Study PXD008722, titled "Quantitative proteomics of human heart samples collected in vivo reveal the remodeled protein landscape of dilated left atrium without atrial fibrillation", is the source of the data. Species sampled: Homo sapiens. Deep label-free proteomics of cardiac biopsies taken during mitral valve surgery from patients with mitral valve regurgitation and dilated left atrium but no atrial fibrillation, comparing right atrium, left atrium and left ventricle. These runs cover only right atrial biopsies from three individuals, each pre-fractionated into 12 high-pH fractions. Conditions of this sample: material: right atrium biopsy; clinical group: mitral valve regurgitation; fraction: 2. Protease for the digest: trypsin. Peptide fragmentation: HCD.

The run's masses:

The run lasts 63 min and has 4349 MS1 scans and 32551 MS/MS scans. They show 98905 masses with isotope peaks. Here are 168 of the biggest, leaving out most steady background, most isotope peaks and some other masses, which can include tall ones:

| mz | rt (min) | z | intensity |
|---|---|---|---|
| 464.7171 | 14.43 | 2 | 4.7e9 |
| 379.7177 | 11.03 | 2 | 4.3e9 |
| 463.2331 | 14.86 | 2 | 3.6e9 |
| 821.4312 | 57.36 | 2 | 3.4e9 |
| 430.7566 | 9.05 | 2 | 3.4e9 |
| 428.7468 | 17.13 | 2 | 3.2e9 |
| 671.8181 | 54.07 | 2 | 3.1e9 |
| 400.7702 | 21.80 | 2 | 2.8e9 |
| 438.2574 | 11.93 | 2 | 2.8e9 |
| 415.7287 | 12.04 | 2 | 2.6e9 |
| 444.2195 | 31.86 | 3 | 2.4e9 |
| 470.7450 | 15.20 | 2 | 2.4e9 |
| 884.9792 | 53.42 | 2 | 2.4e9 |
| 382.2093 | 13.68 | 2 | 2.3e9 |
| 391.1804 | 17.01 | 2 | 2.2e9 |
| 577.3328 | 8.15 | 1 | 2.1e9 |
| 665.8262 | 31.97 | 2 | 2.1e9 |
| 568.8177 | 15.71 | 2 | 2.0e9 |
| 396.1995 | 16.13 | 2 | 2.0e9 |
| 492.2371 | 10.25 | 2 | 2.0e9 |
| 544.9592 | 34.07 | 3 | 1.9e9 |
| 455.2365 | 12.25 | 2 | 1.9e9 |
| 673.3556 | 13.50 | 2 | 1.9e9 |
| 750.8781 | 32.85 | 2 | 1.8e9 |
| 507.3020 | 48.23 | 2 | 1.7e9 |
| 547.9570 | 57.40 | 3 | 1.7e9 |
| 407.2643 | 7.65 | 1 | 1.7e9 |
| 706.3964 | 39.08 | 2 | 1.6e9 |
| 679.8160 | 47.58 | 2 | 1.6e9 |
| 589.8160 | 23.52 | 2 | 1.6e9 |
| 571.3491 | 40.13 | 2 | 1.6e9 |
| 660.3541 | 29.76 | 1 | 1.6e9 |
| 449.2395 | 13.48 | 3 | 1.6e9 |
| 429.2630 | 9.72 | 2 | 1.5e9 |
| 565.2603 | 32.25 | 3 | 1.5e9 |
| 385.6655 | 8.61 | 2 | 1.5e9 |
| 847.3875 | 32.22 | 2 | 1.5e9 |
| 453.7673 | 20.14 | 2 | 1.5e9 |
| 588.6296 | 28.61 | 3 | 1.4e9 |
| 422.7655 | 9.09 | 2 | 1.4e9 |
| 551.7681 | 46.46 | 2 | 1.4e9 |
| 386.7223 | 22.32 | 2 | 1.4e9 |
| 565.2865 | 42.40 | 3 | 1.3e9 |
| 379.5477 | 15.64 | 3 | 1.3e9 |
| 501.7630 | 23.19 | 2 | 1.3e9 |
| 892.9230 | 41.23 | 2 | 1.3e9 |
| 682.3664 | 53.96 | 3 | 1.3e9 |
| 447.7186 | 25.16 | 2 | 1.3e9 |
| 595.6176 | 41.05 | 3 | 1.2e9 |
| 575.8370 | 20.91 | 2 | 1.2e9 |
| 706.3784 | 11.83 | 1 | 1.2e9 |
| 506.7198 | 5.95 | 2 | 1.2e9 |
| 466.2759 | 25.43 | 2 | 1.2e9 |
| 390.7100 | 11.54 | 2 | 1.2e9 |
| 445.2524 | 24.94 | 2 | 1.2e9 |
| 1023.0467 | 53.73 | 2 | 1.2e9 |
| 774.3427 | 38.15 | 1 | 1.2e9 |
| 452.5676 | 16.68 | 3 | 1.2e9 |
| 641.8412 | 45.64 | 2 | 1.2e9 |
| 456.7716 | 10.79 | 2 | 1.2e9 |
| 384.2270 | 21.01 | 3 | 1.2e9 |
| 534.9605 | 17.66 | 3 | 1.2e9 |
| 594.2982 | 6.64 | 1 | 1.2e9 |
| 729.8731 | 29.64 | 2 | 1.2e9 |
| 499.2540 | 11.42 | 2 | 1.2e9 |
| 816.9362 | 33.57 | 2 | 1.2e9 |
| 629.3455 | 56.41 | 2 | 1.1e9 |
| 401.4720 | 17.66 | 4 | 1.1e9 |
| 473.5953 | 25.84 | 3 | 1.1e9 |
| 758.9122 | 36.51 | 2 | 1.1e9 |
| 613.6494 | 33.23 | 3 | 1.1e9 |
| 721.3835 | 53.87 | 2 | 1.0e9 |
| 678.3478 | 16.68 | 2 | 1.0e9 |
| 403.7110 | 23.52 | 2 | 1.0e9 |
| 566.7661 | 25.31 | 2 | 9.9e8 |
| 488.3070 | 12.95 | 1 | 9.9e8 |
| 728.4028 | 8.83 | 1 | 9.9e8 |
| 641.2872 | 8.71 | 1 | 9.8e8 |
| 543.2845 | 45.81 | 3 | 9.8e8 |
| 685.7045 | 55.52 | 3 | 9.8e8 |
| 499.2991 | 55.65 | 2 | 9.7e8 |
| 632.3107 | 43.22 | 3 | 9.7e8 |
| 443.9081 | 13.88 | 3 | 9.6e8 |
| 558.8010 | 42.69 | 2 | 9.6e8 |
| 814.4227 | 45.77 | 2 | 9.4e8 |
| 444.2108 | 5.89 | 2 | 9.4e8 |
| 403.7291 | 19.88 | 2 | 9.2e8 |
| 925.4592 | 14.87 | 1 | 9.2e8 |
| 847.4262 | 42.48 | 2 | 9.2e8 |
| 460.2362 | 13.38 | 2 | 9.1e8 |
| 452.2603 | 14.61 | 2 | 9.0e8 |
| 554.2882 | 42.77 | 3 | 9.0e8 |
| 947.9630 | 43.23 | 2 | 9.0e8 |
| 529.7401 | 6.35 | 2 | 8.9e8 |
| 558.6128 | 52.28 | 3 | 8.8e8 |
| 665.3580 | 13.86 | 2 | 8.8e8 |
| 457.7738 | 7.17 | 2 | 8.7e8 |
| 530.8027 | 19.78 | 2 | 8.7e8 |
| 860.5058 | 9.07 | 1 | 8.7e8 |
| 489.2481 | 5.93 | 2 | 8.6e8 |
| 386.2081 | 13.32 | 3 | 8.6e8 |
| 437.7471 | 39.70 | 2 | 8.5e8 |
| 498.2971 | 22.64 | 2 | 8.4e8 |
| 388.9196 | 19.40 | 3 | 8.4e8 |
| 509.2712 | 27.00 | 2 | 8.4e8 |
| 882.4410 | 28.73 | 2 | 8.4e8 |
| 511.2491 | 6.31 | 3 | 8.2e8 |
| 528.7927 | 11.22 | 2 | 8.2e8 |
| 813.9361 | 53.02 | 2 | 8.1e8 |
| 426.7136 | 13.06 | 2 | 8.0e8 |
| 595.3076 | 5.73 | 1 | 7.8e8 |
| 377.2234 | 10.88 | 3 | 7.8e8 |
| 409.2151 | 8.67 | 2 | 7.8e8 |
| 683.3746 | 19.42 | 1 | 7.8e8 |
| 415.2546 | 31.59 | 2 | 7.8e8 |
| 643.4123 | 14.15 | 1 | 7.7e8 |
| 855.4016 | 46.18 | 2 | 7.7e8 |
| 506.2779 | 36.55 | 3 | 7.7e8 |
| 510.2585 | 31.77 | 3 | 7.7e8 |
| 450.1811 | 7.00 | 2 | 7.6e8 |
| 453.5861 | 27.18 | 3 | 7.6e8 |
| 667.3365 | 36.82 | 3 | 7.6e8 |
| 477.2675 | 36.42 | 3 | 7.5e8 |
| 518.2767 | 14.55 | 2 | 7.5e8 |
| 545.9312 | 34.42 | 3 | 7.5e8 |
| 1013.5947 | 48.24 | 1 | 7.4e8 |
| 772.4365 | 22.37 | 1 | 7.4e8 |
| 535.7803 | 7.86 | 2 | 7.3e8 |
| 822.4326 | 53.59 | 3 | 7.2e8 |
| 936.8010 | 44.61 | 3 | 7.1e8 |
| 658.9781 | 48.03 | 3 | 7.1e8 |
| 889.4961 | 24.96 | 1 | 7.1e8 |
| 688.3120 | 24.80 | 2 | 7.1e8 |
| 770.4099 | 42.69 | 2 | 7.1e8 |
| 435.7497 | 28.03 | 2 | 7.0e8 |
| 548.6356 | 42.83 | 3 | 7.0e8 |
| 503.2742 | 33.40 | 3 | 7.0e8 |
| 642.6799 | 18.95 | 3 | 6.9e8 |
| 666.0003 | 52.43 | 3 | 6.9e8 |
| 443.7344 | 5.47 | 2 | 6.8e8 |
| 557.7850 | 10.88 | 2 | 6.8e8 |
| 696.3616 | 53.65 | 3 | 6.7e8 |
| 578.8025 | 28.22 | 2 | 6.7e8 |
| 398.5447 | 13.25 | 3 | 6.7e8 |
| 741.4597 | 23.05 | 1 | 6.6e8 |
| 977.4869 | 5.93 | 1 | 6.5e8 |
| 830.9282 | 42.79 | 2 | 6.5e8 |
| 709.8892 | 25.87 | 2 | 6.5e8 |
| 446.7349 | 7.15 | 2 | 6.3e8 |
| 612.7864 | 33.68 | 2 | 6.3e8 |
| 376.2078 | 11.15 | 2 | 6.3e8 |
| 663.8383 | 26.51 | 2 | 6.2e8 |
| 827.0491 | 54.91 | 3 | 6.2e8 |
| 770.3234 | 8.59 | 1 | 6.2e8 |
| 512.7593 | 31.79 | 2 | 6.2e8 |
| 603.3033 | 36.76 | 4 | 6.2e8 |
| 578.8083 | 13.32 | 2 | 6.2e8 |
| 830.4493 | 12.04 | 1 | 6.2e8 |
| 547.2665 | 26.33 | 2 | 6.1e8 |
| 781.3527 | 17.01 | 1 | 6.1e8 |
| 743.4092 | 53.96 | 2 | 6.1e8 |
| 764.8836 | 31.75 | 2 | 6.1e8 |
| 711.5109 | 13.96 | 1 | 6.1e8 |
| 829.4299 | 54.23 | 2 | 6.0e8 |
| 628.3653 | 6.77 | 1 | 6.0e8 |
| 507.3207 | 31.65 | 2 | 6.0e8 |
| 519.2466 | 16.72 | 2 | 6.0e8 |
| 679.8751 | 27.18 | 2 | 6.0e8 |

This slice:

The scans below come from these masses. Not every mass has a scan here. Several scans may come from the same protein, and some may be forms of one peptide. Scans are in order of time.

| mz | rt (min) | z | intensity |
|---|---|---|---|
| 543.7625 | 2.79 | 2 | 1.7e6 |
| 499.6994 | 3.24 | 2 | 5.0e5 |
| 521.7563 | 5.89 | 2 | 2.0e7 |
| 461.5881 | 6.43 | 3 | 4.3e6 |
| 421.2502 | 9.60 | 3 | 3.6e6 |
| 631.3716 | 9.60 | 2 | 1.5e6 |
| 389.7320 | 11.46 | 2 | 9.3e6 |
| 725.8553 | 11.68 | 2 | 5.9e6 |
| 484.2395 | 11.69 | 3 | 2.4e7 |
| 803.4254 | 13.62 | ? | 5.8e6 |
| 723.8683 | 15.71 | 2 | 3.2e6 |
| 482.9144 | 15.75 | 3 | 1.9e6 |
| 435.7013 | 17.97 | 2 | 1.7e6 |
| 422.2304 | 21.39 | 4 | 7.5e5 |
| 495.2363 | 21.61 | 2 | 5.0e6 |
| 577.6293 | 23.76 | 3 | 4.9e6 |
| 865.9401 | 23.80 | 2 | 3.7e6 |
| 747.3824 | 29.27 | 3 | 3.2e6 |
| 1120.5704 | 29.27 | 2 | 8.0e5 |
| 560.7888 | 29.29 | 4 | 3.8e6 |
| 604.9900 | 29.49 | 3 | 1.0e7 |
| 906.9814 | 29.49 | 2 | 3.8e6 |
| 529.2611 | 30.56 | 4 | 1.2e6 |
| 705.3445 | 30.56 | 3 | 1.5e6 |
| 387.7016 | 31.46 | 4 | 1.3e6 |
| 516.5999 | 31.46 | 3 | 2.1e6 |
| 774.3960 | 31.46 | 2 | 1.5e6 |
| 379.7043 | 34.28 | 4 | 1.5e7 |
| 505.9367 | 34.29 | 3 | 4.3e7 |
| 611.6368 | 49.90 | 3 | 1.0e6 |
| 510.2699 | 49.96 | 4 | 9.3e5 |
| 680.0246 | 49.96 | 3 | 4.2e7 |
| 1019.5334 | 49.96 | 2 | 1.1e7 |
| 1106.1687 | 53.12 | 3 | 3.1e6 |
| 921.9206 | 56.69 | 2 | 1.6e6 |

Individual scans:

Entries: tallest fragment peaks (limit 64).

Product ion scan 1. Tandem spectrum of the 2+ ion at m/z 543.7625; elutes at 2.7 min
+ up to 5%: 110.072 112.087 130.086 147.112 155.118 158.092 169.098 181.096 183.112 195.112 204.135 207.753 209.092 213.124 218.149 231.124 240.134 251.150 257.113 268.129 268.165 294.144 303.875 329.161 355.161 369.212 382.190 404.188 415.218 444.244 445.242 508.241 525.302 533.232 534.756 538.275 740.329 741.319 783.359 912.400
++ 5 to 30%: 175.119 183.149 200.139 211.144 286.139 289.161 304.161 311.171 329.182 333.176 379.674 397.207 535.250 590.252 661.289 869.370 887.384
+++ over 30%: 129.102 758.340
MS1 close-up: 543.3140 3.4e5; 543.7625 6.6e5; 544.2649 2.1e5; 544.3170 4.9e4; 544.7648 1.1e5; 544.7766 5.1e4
Peaks accounted for: immonium R-NH3 = 112.087; y1-NH3 = 158.092; internal-PA = 169.098; y1 = 175.119; b2-NH3 = 183.112; b2 = 200.139; b5-H2O++ = 240.134; y3 = 289.161; b3-H2O = 311.171; b3 = 329.182; internal-EPAG = 355.161; y8++ = 379.674; y4 = 404.188; y10++ = 508.241; y5 = 533.232; prec-H2O++ = 534.756; prec-NH3++ = 535.250; y6 = 590.252; y7 = 661.289; y8-H2O = 740.329; y8-NH3 = 741.319; y8 = 758.340; y9-H2O = 869.370; y9 = 887.384; b10 = 912.400
Candidate: AKEPAGEN[Deamidated]GGR
Est. probability: 0.99
Alternatives: none found

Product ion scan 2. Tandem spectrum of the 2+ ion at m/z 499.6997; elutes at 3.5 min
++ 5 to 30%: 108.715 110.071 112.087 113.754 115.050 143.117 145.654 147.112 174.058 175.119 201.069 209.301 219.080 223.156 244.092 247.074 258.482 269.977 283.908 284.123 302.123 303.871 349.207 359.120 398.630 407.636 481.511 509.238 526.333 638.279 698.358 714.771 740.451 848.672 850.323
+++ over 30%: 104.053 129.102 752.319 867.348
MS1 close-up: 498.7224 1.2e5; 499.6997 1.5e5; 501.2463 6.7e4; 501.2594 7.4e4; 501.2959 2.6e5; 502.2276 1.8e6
Peaks accounted for: immonium M = 104.053; y1-H2O = 129.102; y1 = 147.112; a2 = 219.080; internal-NE = 244.092; b2 = 247.074; y3 = 349.207; internal-DNE = 359.120; y4 = 509.238; y5 = 638.279; y6 = 752.319; y7-NH3 = 850.323; y7 = 867.348
Candidate: MDNEC[Carbamidomethyl]TTK
Est. probability: 0.99
Alternatives: none found

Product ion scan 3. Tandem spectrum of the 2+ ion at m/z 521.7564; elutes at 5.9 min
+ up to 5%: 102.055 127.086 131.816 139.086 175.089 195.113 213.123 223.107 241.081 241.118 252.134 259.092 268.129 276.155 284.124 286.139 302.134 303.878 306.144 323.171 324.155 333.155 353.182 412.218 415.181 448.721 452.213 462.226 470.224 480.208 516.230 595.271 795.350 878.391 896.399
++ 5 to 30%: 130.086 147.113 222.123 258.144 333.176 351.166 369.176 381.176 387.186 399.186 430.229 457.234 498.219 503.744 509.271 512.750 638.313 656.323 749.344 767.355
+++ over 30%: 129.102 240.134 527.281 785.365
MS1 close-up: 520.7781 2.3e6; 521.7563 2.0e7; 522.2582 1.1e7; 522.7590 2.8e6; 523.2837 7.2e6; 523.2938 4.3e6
Peaks accounted for: a1 = 102.055; y1-H2O = 129.102; y1-NH3 = 130.086; y1 = 147.113; internal-PP = 195.113; b2-H2O = 240.134; internal-EE-H2O = 241.081; b2-NH3 = 241.118; internal-PPG = 252.134; b2 = 258.144; internal-EE = 259.092; y2 = 276.155; internal-PGE = 284.124; internal-EPP-H2O = 306.144; internal-EPP = 324.155; y3 = 333.176; b3-H2O = 369.176; internal-EPPG = 381.176; b3 = 387.186; y4-H2O = 412.218; y4 = 430.229; y8-NH3++ = 448.721; y8++ = 457.234; b4-H2O = 498.219; y5-H2O = 509.271; prec-H2O++ = 512.750; b4 = 516.230; y5 = 527.281; b5-H2O = 595.271; y6-H2O = 638.313; y6 = 656.323; b7-H2O = 749.344; b7 = 767.355; y7 = 785.365; b8-H2O = 878.391; b8 = 896.399
Candidate: EKEEPPGEK
Est. probability: 0.99
Alternatives: none found

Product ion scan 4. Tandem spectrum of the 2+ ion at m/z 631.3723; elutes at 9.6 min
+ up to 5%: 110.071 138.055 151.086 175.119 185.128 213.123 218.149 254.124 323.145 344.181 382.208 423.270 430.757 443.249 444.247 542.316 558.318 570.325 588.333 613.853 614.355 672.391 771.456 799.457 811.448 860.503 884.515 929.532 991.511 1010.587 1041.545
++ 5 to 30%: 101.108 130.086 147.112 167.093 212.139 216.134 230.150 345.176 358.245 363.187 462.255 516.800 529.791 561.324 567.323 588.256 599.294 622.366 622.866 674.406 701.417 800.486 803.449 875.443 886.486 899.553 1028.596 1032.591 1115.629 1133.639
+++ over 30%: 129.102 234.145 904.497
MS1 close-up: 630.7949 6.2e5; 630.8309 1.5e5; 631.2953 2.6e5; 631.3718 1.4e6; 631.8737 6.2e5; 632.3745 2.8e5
Peaks accounted for: a1 = 101.108; y1-H2O = 129.102; y1-NH3 = 130.086; y1 = 147.112; b2-H2O = 212.139; b2-NH3 = 213.123; y2-H2O = 216.134; b2 = 230.150; y2 = 234.145; internal-TEI = 344.181; y3-H2O = 345.176; b3 = 358.245; y3 = 363.187; internal-TEIV = 443.249; y4-H2O = 444.247; y4 = 462.255; y9++ = 516.800; b10++ = 558.318; y5 = 561.324; y10++ = 567.323; b5-H2O = 570.325; b5 = 588.333; prec-H2O++ = 622.366; prec-H2O++ iso1 = 622.866; y6 = 674.406; b6 = 701.417; b7 = 800.486; y7 = 803.449; y8-H2O = 886.486; b8 = 899.553; y8 = 904.497; b9-H2O = 1010.587; b9 = 1028.596; y9 = 1032.591; b10 = 1115.629; y10 = 1133.639
Candidate: KTKTEIVVESK
Est. probability: 0.99
Alternatives: none found

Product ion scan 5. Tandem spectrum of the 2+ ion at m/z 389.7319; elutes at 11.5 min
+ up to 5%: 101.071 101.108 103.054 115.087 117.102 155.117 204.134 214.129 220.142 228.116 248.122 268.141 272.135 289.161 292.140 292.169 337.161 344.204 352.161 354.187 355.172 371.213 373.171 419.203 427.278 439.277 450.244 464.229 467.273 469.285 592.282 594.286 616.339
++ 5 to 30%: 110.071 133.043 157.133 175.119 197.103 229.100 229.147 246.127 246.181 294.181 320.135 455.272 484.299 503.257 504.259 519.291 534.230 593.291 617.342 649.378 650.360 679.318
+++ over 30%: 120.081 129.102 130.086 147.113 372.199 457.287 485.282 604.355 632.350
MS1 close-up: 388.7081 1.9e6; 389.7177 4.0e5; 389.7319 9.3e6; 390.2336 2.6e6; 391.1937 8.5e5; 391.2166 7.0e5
Peaks accounted for: immonium K = 101.108; immonium F = 120.081; y1-H2O = 129.102; y1-NH3 = 130.086; y1 = 147.113; b2-NH3 = 197.103; b2 = 214.129; b3-NH3 = 268.141; y2 = 294.181; a4 = 344.204; b4-H2O = 354.187; b4-NH3 = 355.172; b4 = 372.199; a5 = 457.287; b5-H2O = 467.273; b5 = 485.282; a6 = 604.355; b6 = 632.350
Candidate: GRASIFK
Est. probability: 0.90
Alternatives: none found

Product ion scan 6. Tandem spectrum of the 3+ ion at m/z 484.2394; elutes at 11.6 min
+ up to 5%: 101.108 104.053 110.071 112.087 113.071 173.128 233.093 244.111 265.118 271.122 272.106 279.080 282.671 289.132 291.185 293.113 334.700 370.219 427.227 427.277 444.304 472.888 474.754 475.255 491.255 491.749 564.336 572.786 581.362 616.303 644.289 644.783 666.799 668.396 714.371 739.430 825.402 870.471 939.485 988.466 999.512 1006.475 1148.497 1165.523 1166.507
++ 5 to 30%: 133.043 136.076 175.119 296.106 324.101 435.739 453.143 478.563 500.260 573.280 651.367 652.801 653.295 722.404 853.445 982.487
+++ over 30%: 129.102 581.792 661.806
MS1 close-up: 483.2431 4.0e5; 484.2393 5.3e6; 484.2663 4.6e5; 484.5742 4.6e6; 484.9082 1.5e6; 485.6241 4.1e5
Peaks accounted for: a1 = 101.108; immonium M = 104.053; immonium H = 110.071; immonium R-NH3 = 112.087; immonium C(cam) = 133.043; immonium Y = 136.076; y1 = 175.119; internal-YE-CO = 265.118; b2-H2O = 271.122; b2-NH3 = 272.106; y4-NH3++ = 282.671; b2 = 289.132; y4++ = 291.185; internal-YE = 293.113; internal-C[Carbamidomethyl]Y-CO = 296.106; internal-C[Carbamidomethyl]Y = 324.101; y5++ = 334.700; y6++ = 370.219; y7-NH3++ = 427.227; y3-NH3 = 427.277; y7++ = 435.739; y3 = 444.304; internal-C[Carbamidomethyl]YE = 453.143; prec-NH3+++ = 478.563; y8-H2O++ = 491.255; y8-NH3++ = 491.749; y8++ = 500.260; y4-NH3 = 564.336; y9-H2O++ = 572.786; y9-NH3++ = 573.280; y4 = 581.362; y9++ = 581.792; y5-NH3 = 651.367; y10-H2O++ = 652.801; y10-NH3++ = 653.295; y10++ = 661.806; y5 = 668.396; y6-NH3 = 722.404; y6 = 739.430; y7-NH3 = 853.445; y7 = 870.471; y8-NH3 = 982.487; y8 = 999.512
Candidate: KC[Carbamidomethyl]YEMASHLRR
Est. probability: 0.99
Alternatives: none found

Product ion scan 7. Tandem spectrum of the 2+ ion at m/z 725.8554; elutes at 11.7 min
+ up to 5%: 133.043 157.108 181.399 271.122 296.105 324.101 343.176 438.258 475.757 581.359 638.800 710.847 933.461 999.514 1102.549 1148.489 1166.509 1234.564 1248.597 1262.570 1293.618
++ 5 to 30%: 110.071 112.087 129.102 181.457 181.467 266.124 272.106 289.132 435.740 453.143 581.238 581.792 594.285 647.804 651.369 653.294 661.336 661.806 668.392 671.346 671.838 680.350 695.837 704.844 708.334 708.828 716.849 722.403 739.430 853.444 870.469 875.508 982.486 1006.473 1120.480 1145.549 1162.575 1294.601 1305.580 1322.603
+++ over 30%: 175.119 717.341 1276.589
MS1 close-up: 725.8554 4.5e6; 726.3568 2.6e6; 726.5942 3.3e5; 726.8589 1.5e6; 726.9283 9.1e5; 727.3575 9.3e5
Same neutral mass as scan 6, in a different charge state and at about the same time. Recurring here: that scan's y4, y5, y6, y7, y7++, y8, y9++ and y10++.
Peaks accounted for: immonium H = 110.071; immonium R-NH3 = 112.087; immonium C(cam) = 133.043; y1-H2O = 157.108; y1 = 175.119; b2-H2O = 271.122; b2-NH3 = 272.106; b2 = 289.132; internal-C[Carbamidomethyl]Y-CO = 296.105; internal-C[Carbamidomethyl]Y = 324.101; y7++ = 435.740; internal-C[Carbamidomethyl]YE = 453.143; b4 = 581.238; y4 = 581.359; y9++ = 581.792; b10++ = 638.800; y5-NH3 = 651.369; y10-NH3++ = 653.294; y10++ = 661.806; y5 = 668.392; prec-H2O++ = 716.849; prec-NH3++ = 717.341; y6-NH3 = 722.403; y6 = 739.430; y7-NH3 = 853.444; y7 = 870.469; y8-NH3 = 982.486; y8 = 999.514; b9 = 1120.480; y9-NH3 = 1145.549; y9 = 1162.575; a10 = 1248.597; b10 = 1276.589; y10-NH3 = 1305.580; y10 = 1322.603
Candidate: KC[Carbamidomethyl]YEMASHLRR
Est. probability: 0.99
Alternatives: none found

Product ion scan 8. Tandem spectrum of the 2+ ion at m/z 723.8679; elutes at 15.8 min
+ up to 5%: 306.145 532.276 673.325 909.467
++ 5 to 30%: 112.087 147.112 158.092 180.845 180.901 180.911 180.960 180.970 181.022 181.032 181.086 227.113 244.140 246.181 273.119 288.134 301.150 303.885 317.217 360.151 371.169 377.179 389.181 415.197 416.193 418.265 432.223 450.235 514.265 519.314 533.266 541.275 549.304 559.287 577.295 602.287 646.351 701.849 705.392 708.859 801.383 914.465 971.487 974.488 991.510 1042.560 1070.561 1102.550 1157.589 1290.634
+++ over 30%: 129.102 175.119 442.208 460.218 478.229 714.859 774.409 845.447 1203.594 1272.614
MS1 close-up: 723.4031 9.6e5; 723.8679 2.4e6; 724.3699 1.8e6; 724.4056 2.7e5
Peaks accounted for: immonium R-NH3 = 112.087; y1-NH3 = 158.092; y1 = 175.119; b2-NH3 = 227.113; b2 = 244.140; y2-NH3 = 273.119; y3-NH3 = 360.151; y3 = 377.179; y5 = 533.266; b5 = 602.287; y6 = 646.351; b6 = 673.325; prec-H2O++ = 714.859; y8 = 774.409; b8 = 801.383; y9 = 845.447; b9 = 914.465; b10 = 971.487; y10 = 974.488; a11 = 1042.560; b11 = 1070.561; y11 = 1102.550; b12 = 1157.589; y12 = 1203.594; b13 = 1272.614
Candidate: SRTQEAGALGVSDR
Est. probability: 0.99
Alternatives: none found

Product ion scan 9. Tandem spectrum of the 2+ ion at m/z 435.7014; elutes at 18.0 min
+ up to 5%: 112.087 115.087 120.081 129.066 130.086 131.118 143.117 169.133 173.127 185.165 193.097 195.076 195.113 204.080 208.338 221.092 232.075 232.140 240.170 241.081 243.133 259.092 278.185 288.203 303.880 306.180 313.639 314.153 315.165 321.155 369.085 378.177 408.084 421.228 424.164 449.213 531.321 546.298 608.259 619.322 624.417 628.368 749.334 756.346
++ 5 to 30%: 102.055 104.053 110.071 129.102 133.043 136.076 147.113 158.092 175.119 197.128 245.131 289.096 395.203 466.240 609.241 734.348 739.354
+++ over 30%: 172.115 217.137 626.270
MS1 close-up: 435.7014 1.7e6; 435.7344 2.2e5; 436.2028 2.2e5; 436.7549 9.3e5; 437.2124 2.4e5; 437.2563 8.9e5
Peaks accounted for: immonium M = 104.053; immonium R-NH3 = 112.087; internal-AG = 129.066; immonium C(cam) = 133.043; immonium Y = 136.076; y1-NH3 = 158.092; y1 = 175.119; internal-GY-CO = 193.097; internal-C[Carbamidomethyl]A-CO = 204.080; a2 = 217.137; internal-GY = 221.092; internal-C[Carbamidomethyl]A = 232.075; b2 = 245.131; internal-C[Carbamidomethyl]AG = 289.096; y5++ = 313.639; y2-NH3 = 321.155; y3-NH3 = 378.177; y3 = 395.203; y4-NH3 = 449.213; y4 = 466.240; y5-NH3 = 609.241; y5 = 626.270; y6 = 739.354
Candidate: MIC[Carbamidomethyl]AGYR
Est. probability: 0.95
Alternatives: MLC[Carbamidomethyl]AGYR, probability 0.05

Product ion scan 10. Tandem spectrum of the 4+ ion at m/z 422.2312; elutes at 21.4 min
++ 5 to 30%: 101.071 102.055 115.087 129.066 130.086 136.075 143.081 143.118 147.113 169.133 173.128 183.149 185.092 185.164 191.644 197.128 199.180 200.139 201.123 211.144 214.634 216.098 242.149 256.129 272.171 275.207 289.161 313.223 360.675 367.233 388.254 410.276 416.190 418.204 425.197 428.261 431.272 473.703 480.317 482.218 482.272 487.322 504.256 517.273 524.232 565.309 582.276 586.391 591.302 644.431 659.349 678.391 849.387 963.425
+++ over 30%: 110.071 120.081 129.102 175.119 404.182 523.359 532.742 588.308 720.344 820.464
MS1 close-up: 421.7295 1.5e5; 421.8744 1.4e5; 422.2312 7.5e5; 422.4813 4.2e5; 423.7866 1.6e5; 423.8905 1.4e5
Peaks accounted for: immonium Q = 101.071; immonium E = 102.055; y1 = 175.119; b4-NH3++ = 197.128; b2 = 200.139; b3 = 313.223; y5++ = 360.675; b4 = 410.276; y6-H2O++ = 416.190; y6++ = 425.197; y3 = 431.272; y7-NH3++ = 473.703; y7++ = 482.218; b5 = 523.359; y8-NH3++ = 524.232; y8++ = 532.742; y9++ = 582.276; y4 = 591.302; y5 = 720.344; y6 = 849.387; y7 = 963.425
Candidate: AKIPLVTNEEC[Carbamidomethyl]QKR
Est. probability: 0.99
Alternatives: none found

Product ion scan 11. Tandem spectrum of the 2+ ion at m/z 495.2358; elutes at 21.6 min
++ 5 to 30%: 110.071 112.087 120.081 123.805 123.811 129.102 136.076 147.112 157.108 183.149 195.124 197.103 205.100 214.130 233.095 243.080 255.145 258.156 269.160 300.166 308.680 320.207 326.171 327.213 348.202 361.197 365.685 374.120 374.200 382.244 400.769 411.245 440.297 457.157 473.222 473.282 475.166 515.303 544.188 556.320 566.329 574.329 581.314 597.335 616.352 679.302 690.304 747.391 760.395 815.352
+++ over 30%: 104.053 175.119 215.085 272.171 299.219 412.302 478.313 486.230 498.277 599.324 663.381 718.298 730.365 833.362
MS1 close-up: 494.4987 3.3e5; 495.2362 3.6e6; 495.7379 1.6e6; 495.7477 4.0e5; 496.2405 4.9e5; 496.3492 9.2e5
Peaks accounted for: immonium M = 104.053; immonium R-NH3 = 112.087; y1-H2O = 157.108; y1 = 175.119; internal-MT-CO = 205.100; a2 = 215.085; internal-MT = 233.095; b2 = 243.080; y2-NH3 = 255.145; y4++ = 258.156; y2 = 272.171; y5-NH3++ = 300.166; y5++ = 308.680; y6-NH3++ = 365.685; b3 = 374.120; y6++ = 374.200; y3-NH3 = 411.245; b4-H2O = 457.157; b4 = 475.166; prec-H2O++ = 486.230; y4-NH3 = 498.277; y4 = 515.303; b5-H2O = 544.188; y5-NH3 = 599.324; y5 = 616.352; a6 = 690.304; b6 = 718.298; y6-NH3 = 730.365; y6 = 747.391; b7 = 815.352
Candidate: C[Pyro-carbamidomethyl]VMTSRPR
Est. probability: 0.70
Alternatives: none found

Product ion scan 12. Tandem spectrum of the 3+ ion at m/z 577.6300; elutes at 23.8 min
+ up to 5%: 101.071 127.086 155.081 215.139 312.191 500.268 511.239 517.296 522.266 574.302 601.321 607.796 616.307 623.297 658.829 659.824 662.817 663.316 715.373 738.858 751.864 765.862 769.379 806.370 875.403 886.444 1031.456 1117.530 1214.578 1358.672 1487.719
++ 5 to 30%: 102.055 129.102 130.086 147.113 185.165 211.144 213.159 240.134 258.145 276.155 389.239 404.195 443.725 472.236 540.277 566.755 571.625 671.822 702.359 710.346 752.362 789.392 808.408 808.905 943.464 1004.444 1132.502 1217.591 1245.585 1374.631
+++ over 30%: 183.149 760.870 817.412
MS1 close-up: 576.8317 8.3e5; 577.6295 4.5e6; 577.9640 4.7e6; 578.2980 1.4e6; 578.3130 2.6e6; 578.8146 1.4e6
Peaks accounted for: immonium Q = 101.071; immonium E = 102.055; y1-H2O = 129.102; y1-NH3 = 130.086; y1 = 147.113; a2 = 183.149; b2 = 211.144; internal-LT = 215.139; y2-H2O = 258.145; y2 = 276.155; b3 = 312.191; y3 = 389.239; y4-NH3 = 500.268; y4 = 517.296; prec-H2O+++ = 571.625; b10++ = 607.796; y10++ = 659.824; b11-H2O++ = 662.817; b11-NH3++ = 663.316; b11++ = 671.822; y11++ = 710.346; y12-H2O++ = 751.864; y12-NH3++ = 752.362; y12++ = 760.870; y6 = 806.370; y13-H2O++ = 808.408; y13-NH3++ = 808.905; y13++ = 817.412; b10 = 1214.578
Candidate: PLTTVREQC[Carbamidomethyl]EQLEK
Est. probability: 0.99
Alternatives: none found

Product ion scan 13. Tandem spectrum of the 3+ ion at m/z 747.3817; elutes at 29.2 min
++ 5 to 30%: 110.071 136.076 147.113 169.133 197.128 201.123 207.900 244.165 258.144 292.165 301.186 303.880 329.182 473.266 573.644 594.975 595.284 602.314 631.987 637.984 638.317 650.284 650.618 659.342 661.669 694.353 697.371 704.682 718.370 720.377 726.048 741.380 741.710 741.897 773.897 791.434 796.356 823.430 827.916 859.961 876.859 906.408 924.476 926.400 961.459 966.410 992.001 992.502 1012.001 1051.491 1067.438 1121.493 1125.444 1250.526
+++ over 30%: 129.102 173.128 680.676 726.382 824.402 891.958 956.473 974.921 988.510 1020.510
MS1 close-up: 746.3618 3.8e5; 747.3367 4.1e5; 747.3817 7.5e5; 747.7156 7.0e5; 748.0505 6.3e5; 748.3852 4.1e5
Peaks accounted for: immonium H = 110.071; y1-H2O = 129.102; y1 = 147.113; a2 = 173.128; b2 = 201.123; b3 = 258.144; a4 = 301.186; b4 = 329.182; y7++ = 473.266; b6 = 595.284; y9++ = 602.314; y16+++ = 661.669; y17+++ = 680.676; b7 = 694.353; y18+++ = 718.370; prec-CH4SO+++ = 726.048; prec-CH4SO+++ iso1 = 726.382; prec-H2O+++ = 741.380; prec-NH3+++ = 741.710; y12-CH4SO++ = 741.897; y12++ = 773.897; y13-CH4SO++ = 791.434; y13++ = 823.430; y14-CH4SO++ = 859.961; y14++ = 891.958; y17-CH4SO++ = 988.510; y16++ = 992.001; y16++ iso1 = 992.502; y17-NH3++ = 1012.001; y17++ = 1020.510
Candidate: SLGAEHVITEEELRRPEM[Oxidation]K
Est. probability: 0.99
Alternatives: none found

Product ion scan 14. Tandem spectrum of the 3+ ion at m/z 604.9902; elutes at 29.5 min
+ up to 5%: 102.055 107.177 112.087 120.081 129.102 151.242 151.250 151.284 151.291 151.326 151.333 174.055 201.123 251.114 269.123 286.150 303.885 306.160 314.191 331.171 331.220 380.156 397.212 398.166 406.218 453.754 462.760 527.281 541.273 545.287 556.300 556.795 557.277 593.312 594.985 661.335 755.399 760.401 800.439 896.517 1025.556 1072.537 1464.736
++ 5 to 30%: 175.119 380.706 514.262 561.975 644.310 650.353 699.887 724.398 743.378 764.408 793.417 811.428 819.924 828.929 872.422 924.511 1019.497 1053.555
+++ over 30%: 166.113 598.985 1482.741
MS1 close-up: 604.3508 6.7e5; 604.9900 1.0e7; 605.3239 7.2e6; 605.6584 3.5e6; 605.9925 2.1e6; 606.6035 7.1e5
Peaks accounted for: a1 = 102.055; immonium R-NH3 = 112.087; y2++ = 166.113; y1 = 175.119; internal-IS = 201.123; b2-NH3 = 269.123; b2 = 286.150; b5++ = 306.160; y2-NH3 = 314.191; y5++ = 331.171; y2 = 331.220; y6++ = 380.706; b7-H2O++ = 397.212; b3-NH3 = 398.166; b7++ = 406.218; b8-H2O++ = 453.754; b8++ = 462.760; b4 = 514.262; b9++ = 527.281; y9++ = 545.287; y4-NH3 = 557.277; y14+++ = 561.975; prec-H2O+++ = 598.985; y5-NH3 = 644.310; y11++ = 650.353; y5 = 661.335; y12++ = 699.887; b6 = 724.398; y6-NH3 = 743.378; y13-H2O++ = 755.399; y6 = 760.401; y13++ = 764.408; b7-H2O = 793.417; b7 = 811.428; b14++ = 819.924; y7-NH3 = 872.422; a8 = 896.517; b8 = 924.511; a9 = 1025.556; b9 = 1053.555; y9-NH3 = 1072.537; b13-H2O = 1464.736; b13 = 1482.741
Candidate: EREVPISLEVSQDRR
Est. probability: 0.99
Alternatives: none found

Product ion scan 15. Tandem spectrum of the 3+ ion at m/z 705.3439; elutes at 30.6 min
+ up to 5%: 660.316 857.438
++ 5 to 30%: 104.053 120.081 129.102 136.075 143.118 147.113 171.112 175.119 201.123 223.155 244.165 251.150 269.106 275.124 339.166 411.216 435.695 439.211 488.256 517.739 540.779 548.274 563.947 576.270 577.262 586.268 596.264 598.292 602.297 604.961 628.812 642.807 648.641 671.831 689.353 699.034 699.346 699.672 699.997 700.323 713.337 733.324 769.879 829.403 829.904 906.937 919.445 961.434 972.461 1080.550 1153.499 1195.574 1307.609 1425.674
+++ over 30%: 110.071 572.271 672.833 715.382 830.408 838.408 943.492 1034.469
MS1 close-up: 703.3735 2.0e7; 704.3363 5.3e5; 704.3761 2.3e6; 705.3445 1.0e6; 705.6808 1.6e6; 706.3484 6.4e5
Peaks accounted for: immonium M = 104.053; immonium H = 110.071; a2 = 143.118; b2 = 171.112; y1 = 175.119; internal-HL-CO = 223.155; internal-HL = 251.150; internal-MH = 269.106; internal-HH = 275.124; a4 = 411.216; b4 = 439.211; y4 = 488.256; b9++ = 517.739; y9++ = 540.779; a5 = 548.274; b5 = 576.270; b10-H2O++ = 577.262; b10++ = 586.268; y10++ = 598.292; y5 = 602.297; y15+++ = 604.961; b11++ = 642.807; y16+++ = 648.641; b6 = 689.353; prec-H2O+++ = 699.346; prec-NH3+++ = 699.672; b12++ = 700.323; y12++ = 713.337; y6 = 715.382; y13++ = 769.879; y14-H2O++ = 829.403; y14-H2O++ iso1 = 829.904; y7 = 830.408; y14++ = 838.408; y15++ = 906.937; b8 = 919.445; y8 = 943.492; y16++ = 972.461; b9 = 1034.469; y9 = 1080.550; y10 = 1195.574; y12 = 1425.674
Candidate: GLMHHLTEDHLDLNNAQR
Est. probability: 0.99
Alternatives: none found

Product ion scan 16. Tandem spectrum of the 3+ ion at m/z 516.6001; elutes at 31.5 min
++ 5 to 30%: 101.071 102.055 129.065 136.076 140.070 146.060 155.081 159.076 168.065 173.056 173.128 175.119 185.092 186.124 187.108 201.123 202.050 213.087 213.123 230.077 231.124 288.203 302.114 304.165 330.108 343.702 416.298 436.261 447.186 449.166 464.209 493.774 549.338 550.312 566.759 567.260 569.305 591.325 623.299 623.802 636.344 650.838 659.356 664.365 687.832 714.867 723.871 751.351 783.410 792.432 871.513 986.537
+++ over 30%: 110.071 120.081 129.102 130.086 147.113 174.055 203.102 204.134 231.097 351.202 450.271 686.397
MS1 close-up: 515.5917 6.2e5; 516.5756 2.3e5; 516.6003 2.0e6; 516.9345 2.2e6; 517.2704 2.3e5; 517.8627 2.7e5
Peaks accounted for: immonium E = 102.055; immonium H = 110.071; immonium F = 120.081; y1-H2O = 129.102; y1-NH3 = 130.086; y1 = 147.113; internal-DG = 173.056; y2-H2O = 186.124; y2-NH3 = 187.108; a2 = 203.102; y2 = 204.134; b2-H2O = 213.087; b2 = 231.097; internal-VFG = 304.165; y6++ = 343.702; y3 = 351.202; y8++ = 436.261; internal-W[Dioxidation]LD = 447.186; b3 = 449.166; y4 = 450.271; y9++ = 493.774; y5 = 549.338; y10++ = 550.312; y11-NH3++ = 650.838; y11++ = 659.356; y6 = 686.397; y12-H2O++ = 714.867; y12++ = 723.871; y8 = 871.513; y9 = 986.537
Candidate: TEW[Dioxidation]LDGKHVVFGK
Est. probability: 0.90
Alternatives: none found

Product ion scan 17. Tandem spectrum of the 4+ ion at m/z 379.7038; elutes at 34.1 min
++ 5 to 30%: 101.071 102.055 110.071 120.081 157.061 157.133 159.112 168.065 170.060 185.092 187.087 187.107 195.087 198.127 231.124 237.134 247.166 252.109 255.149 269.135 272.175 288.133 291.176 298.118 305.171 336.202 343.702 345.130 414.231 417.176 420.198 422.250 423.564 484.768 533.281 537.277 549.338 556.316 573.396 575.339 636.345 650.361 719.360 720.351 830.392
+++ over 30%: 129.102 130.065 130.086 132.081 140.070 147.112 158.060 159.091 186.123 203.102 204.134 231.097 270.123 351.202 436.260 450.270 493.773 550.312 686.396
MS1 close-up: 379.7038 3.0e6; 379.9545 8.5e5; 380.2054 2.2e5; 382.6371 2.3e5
Relative to scan 16, this peptide measures about 31.99 Da lighter. Recurring here: that scan's y3, y4, y5, y6, y6++, y8++, y9++ and y10++. Moved by the same mass: that scan's b3 to 417.176.
Peaks accounted for: immonium E = 102.055; immonium H = 110.071; immonium F = 120.081; y1-H2O = 129.102; y1-NH3 = 130.086; y1 = 147.112; immonium W = 159.091; y2-H2O = 186.123; y2-NH3 = 187.107; a2 = 203.102; y2 = 204.134; b2 = 231.097; internal-HV = 237.134; y8+++ = 291.176; internal-HVV = 336.202; y6++ = 343.702; y3 = 351.202; internal-LDGK = 414.231; b3 = 417.176; internal-GKHV = 422.250; y8++ = 436.260; y4 = 450.270; y9-H2O++ = 484.768; y9++ = 493.773; y5 = 549.338; y10++ = 550.312; y6 = 686.396
Candidate: TEWLDGKHVVFGK
Est. probability: 0.99
Alternatives: none found

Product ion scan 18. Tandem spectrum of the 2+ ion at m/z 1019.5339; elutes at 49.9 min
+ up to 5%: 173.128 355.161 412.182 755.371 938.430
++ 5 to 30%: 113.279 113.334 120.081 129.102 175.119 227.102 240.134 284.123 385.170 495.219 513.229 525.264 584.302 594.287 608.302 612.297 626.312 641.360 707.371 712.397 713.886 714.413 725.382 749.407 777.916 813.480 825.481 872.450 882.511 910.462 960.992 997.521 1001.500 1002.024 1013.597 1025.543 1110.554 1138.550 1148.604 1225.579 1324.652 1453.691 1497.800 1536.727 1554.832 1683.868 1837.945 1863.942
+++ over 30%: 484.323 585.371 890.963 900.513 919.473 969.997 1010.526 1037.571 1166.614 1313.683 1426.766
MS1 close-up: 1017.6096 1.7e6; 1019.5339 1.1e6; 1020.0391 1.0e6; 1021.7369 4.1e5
Peaks accounted for: immonium F = 120.081; a2 = 173.128; y1 = 175.119; internal-PE = 227.102; b3-H2O = 240.134; internal-GPE = 284.123; internal-PEGA = 355.161; internal-TGPE = 385.170; y4 = 484.323; a7 = 584.302; y5 = 585.371; b7-H2O = 594.287; b7 = 612.297; b8-H2O = 707.371; y12++ = 713.886; y6 = 714.413; b8 = 725.382; y13++ = 749.407; y14++ = 777.916; y7 = 813.480; b9 = 872.450; y8-H2O = 882.511; y16++ = 890.963; y8 = 900.513; y17-H2O++ = 910.462; y17++ = 919.473; y18-H2O++ = 960.992; y18++ = 969.997; b10 = 1001.500; prec-H2O++ = 1010.526; y9 = 1037.571; a11 = 1110.554; b11 = 1138.550; y10-H2O = 1148.604; y10 = 1166.614; b12 = 1225.579; y11 = 1313.683; b13 = 1324.652; y12 = 1426.766; b14 = 1453.691; y13 = 1497.800; b15-H2O = 1536.727; y14 = 1554.832; y15 = 1683.868; y17 = 1837.945; b18 = 1863.942
Candidate: VTGPEGALFEHSVETPLVR
Est. probability: 0.99
Alternatives: none found

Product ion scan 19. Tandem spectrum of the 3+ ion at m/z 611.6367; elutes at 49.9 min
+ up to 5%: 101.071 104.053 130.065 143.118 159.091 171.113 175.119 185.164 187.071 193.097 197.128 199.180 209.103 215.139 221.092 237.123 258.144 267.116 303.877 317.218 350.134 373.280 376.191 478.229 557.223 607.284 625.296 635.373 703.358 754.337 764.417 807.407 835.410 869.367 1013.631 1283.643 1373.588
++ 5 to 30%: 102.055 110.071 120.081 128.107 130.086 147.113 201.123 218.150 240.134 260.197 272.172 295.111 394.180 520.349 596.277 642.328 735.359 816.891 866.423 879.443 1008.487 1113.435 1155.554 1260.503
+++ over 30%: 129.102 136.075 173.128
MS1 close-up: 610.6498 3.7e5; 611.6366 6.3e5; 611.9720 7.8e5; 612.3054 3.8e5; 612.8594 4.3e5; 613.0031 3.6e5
Peaks accounted for: immonium E = 102.055; immonium F = 120.081; y1-H2O = 129.102; y1-NH3 = 130.086; immonium Y = 136.075; y1 = 147.113; a2 = 173.128; internal-GE = 187.071; internal-YG-CO = 193.097; b2 = 201.123; internal-YG = 221.092; internal-EK-H2O = 240.134; internal-EK = 258.144; y2 = 260.197; internal-YGE = 350.134; y3 = 373.280; internal-YGEK = 478.229; y4 = 520.349; y5 = 635.373; y10++ = 642.328; y12++ = 735.359; y6 = 764.417; b7-H2O = 807.407; y13++ = 816.891; y7 = 879.443; y8 = 1008.487; y9 = 1155.554; y10 = 1283.643
Candidate: SIYGEKFEDEN[Deamidated]FILK
Est. probability: 0.99
Alternatives: none found

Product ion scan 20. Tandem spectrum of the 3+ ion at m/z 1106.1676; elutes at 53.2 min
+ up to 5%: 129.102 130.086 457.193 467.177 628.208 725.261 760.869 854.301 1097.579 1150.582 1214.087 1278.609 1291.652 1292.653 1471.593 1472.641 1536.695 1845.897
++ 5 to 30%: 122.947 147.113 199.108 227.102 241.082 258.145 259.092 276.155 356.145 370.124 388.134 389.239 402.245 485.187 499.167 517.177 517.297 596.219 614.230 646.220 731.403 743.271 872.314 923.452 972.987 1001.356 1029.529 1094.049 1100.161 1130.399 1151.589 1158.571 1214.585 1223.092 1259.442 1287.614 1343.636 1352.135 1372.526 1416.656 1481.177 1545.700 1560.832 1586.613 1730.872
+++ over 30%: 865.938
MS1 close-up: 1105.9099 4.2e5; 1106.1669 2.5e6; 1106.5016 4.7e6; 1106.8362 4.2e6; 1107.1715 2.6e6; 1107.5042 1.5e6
Compared with scan 12, this peptide measures about 1585.61 Da heavier. Recurring here: that scan's y1, y2, y3, y4 and y12++.
Peaks accounted for: y1-H2O = 129.102; y1-NH3 = 130.086; y1 = 147.113; a2 = 199.108; b2 = 227.102; internal-EE-H2O = 241.082; y2-H2O = 258.145; internal-EE = 259.092; y2 = 276.155; b3 = 356.145; internal-EEE-H2O = 370.124; internal-EEE = 388.134; y3 = 389.239; a4 = 457.193; b4-H2O = 467.177; b4 = 485.187; internal-EEEE = 517.177; y4 = 517.297; b5-H2O = 596.219; b5 = 614.230; b6-H2O = 725.261; b6 = 743.271; y12++ = 760.869; b7-H2O = 854.301; y14++ = 865.938; b7 = 872.314; y15++ = 923.452; y16++ = 972.987; b8 = 1001.356; y17++ = 1029.529; y18++ = 1094.049; prec-H2O+++ = 1100.161; b9 = 1130.399; y19++ = 1158.571; y20-H2O++ = 1214.087; y20-NH3++ = 1214.585; y20++ = 1223.092; b10 = 1259.442; y21-H2O++ = 1278.609; y21++ = 1287.614; y22++ = 1352.135; b11 = 1372.526; y23++ = 1416.656; b12 = 1471.593; y24++ = 1481.177; y25-H2O++ = 1536.695; y25++ = 1545.700; b13 = 1586.613; y14 = 1730.872; y15 = 1845.897
Candidate: PEEEEEEEEELVDPLTTVREQC[Carbamidomethyl]EQLEK
Est. probability: 0.99
Alternatives: none found

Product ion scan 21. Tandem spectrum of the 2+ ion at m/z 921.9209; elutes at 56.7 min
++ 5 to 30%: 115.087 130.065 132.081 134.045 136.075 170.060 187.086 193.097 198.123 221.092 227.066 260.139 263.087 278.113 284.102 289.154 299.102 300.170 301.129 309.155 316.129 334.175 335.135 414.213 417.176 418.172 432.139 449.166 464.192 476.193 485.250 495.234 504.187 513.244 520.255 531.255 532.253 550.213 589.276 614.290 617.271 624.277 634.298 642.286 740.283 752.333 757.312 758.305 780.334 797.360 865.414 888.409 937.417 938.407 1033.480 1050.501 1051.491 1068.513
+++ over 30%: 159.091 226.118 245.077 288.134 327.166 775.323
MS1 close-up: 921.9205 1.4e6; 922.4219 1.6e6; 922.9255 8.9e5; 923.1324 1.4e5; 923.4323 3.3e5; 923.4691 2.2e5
Peaks accounted for: y1 = 134.045; immonium Y = 136.075; immonium W = 159.091; a2 = 193.097; internal-PQ-CO = 198.123; b2 = 221.092; internal-PQ = 226.118; y2-H2O = 245.077; internal-TW-CO = 260.139; y2 = 263.087; internal-NY = 278.113; internal-TW = 288.134; internal-IW = 300.170; internal-WN = 301.129; internal-PQT-H2O = 309.155; internal-WE = 316.129; internal-PQT = 327.166; b3 = 334.175; internal-NYG = 335.135; internal-IWN = 414.213; internal-TWE = 417.176; y3 = 449.166; internal-WNY = 464.192; internal-PQTW = 513.244; b4 = 520.255; y4 = 550.213; b5-NH3 = 617.271; b5 = 634.298; internal-PQTWE = 642.286; y6-H2O = 757.312; y6-NH3 = 758.305; y6 = 775.323; b6-NH3 = 780.334; b6 = 797.360; y7 = 888.409; b8-H2O = 937.417; b8-NH3 = 938.407; b9-H2O = 1050.501; b9-NH3 = 1051.491; b9 = 1068.513
Candidate: GYIWNYGTLPQTWED
Est. probability: 0.99
Alternatives: none found

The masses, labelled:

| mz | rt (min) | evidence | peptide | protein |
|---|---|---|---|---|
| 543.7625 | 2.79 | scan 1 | AKEPAGEN[Deamidated]GGR | POR |
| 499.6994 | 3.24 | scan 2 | MDNEC[Carbamidomethyl]TTK | F11 |
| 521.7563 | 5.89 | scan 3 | EKEEPPGEK | AFG3L2 |
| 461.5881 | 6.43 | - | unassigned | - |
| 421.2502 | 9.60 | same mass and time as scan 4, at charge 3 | KTKTEIVVESK | SYNM |
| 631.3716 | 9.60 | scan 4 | KTKTEIVVESK | SYNM |
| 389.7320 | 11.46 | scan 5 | GRASIFK | AFG3L2 |
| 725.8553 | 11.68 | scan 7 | KC[Carbamidomethyl]YEMASHLRR | PFN1 |
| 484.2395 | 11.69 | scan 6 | KC[Carbamidomethyl]YEMASHLRR | PFN1 |
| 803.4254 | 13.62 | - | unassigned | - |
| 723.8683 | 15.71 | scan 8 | SRTQEAGALGVSDR | SYNM |
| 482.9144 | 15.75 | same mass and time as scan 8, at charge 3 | SRTQEAGALGVSDR | SYNM |
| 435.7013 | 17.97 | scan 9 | MIC[Carbamidomethyl]AGYR | F11 (or a close relative) |
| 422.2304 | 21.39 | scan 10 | AKIPLVTNEEC[Carbamidomethyl]QKR | F11 |
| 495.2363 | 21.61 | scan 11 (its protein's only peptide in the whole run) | C[Pyro-carbamidomethyl]VMTSRPR (uncertain) | MRPS14, if the peptide is right (rests on one peptide) |
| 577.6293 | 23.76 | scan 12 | PLTTVREQC[Carbamidomethyl]EQLEK | UQCRHL (or a close relative) |
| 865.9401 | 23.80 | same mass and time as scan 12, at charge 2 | PLTTVREQC[Carbamidomethyl]EQLEK | UQCRHL (or a close relative) |
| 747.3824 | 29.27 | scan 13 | SLGAEHVITEEELRRPEM[Oxidation]K | MECR |
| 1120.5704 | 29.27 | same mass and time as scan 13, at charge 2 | SLGAEHVITEEELRRPEM[Oxidation]K | MECR |
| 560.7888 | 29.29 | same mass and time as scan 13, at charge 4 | SLGAEHVITEEELRRPEM[Oxidation]K | MECR |
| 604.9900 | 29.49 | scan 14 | EREVPISLEVSQDRR | SYNM |
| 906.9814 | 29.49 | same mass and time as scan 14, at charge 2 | EREVPISLEVSQDRR | SYNM |
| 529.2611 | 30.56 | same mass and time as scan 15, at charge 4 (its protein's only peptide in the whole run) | GLMHHLTEDHLDLNNAQR | MEF2D (rests on one peptide) |
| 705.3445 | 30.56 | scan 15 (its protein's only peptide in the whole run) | GLMHHLTEDHLDLNNAQR | MEF2D (rests on one peptide) |
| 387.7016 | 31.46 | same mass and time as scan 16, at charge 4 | TEW[Dioxidation]LDGKHVVFGK | PPIA |
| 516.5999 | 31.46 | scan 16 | TEW[Dioxidation]LDGKHVVFGK | PPIA |
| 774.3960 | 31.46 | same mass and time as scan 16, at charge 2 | TEW[Dioxidation]LDGKHVVFGK | PPIA |
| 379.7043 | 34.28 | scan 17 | TEWLDGKHVVFGK | PPIA |
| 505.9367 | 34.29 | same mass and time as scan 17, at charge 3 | TEWLDGKHVVFGK | PPIA |
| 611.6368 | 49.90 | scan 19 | SIYGEKFEDEN[Deamidated]FILK | PPIA |
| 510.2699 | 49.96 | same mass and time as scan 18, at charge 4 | VTGPEGALFEHSVETPLVR | SGCG |
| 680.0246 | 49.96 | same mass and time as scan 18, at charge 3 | VTGPEGALFEHSVETPLVR | SGCG |
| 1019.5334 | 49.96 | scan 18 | VTGPEGALFEHSVETPLVR | SGCG |
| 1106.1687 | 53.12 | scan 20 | PEEEEEEEEELVDPLTTVREQC[Carbamidomethyl]EQLEK | UQCRHL (or a close relative) |
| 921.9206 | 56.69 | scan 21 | GYIWNYGTLPQTWED | PPA2 |

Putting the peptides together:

- Scans 2, 9 and 10: 3 peptides of Coagulation factor XI (F11, P03951). These scans cover residues 376-383, 535-548 and 558-564 of its 625 residues. 1 of the peptides could also come from a close relative.
- Scans 3 and 5: 2 peptides of Mitochondrial inner membrane m-AAA protease component AFG3L2 (AFG3L2, Q9Y4W6). These scans cover residues 482-488 and 786-794 of its 797 residues.
- Scans 4, 8 and 14: 3 peptides of Synemin (SYNM, O15061). These scans cover residues 574-588, 681-691 and 1474-1487 of its 1565 residues.
- Scans 12 and 20: 2 peptides of Cytochrome b-c1 complex subunit 6-like, mitochondrial (UQCRHL, A0A096LP55). These scans cover residues 16-42 of its 91 residues. Each could also come from a close relative.
- Scans 16, 17 and 19: 2 peptides of Peptidyl-prolyl cis-trans isomerase A (PPIA, P62937). These scans cover residues 77-91 and 119-131 of its 165 residues.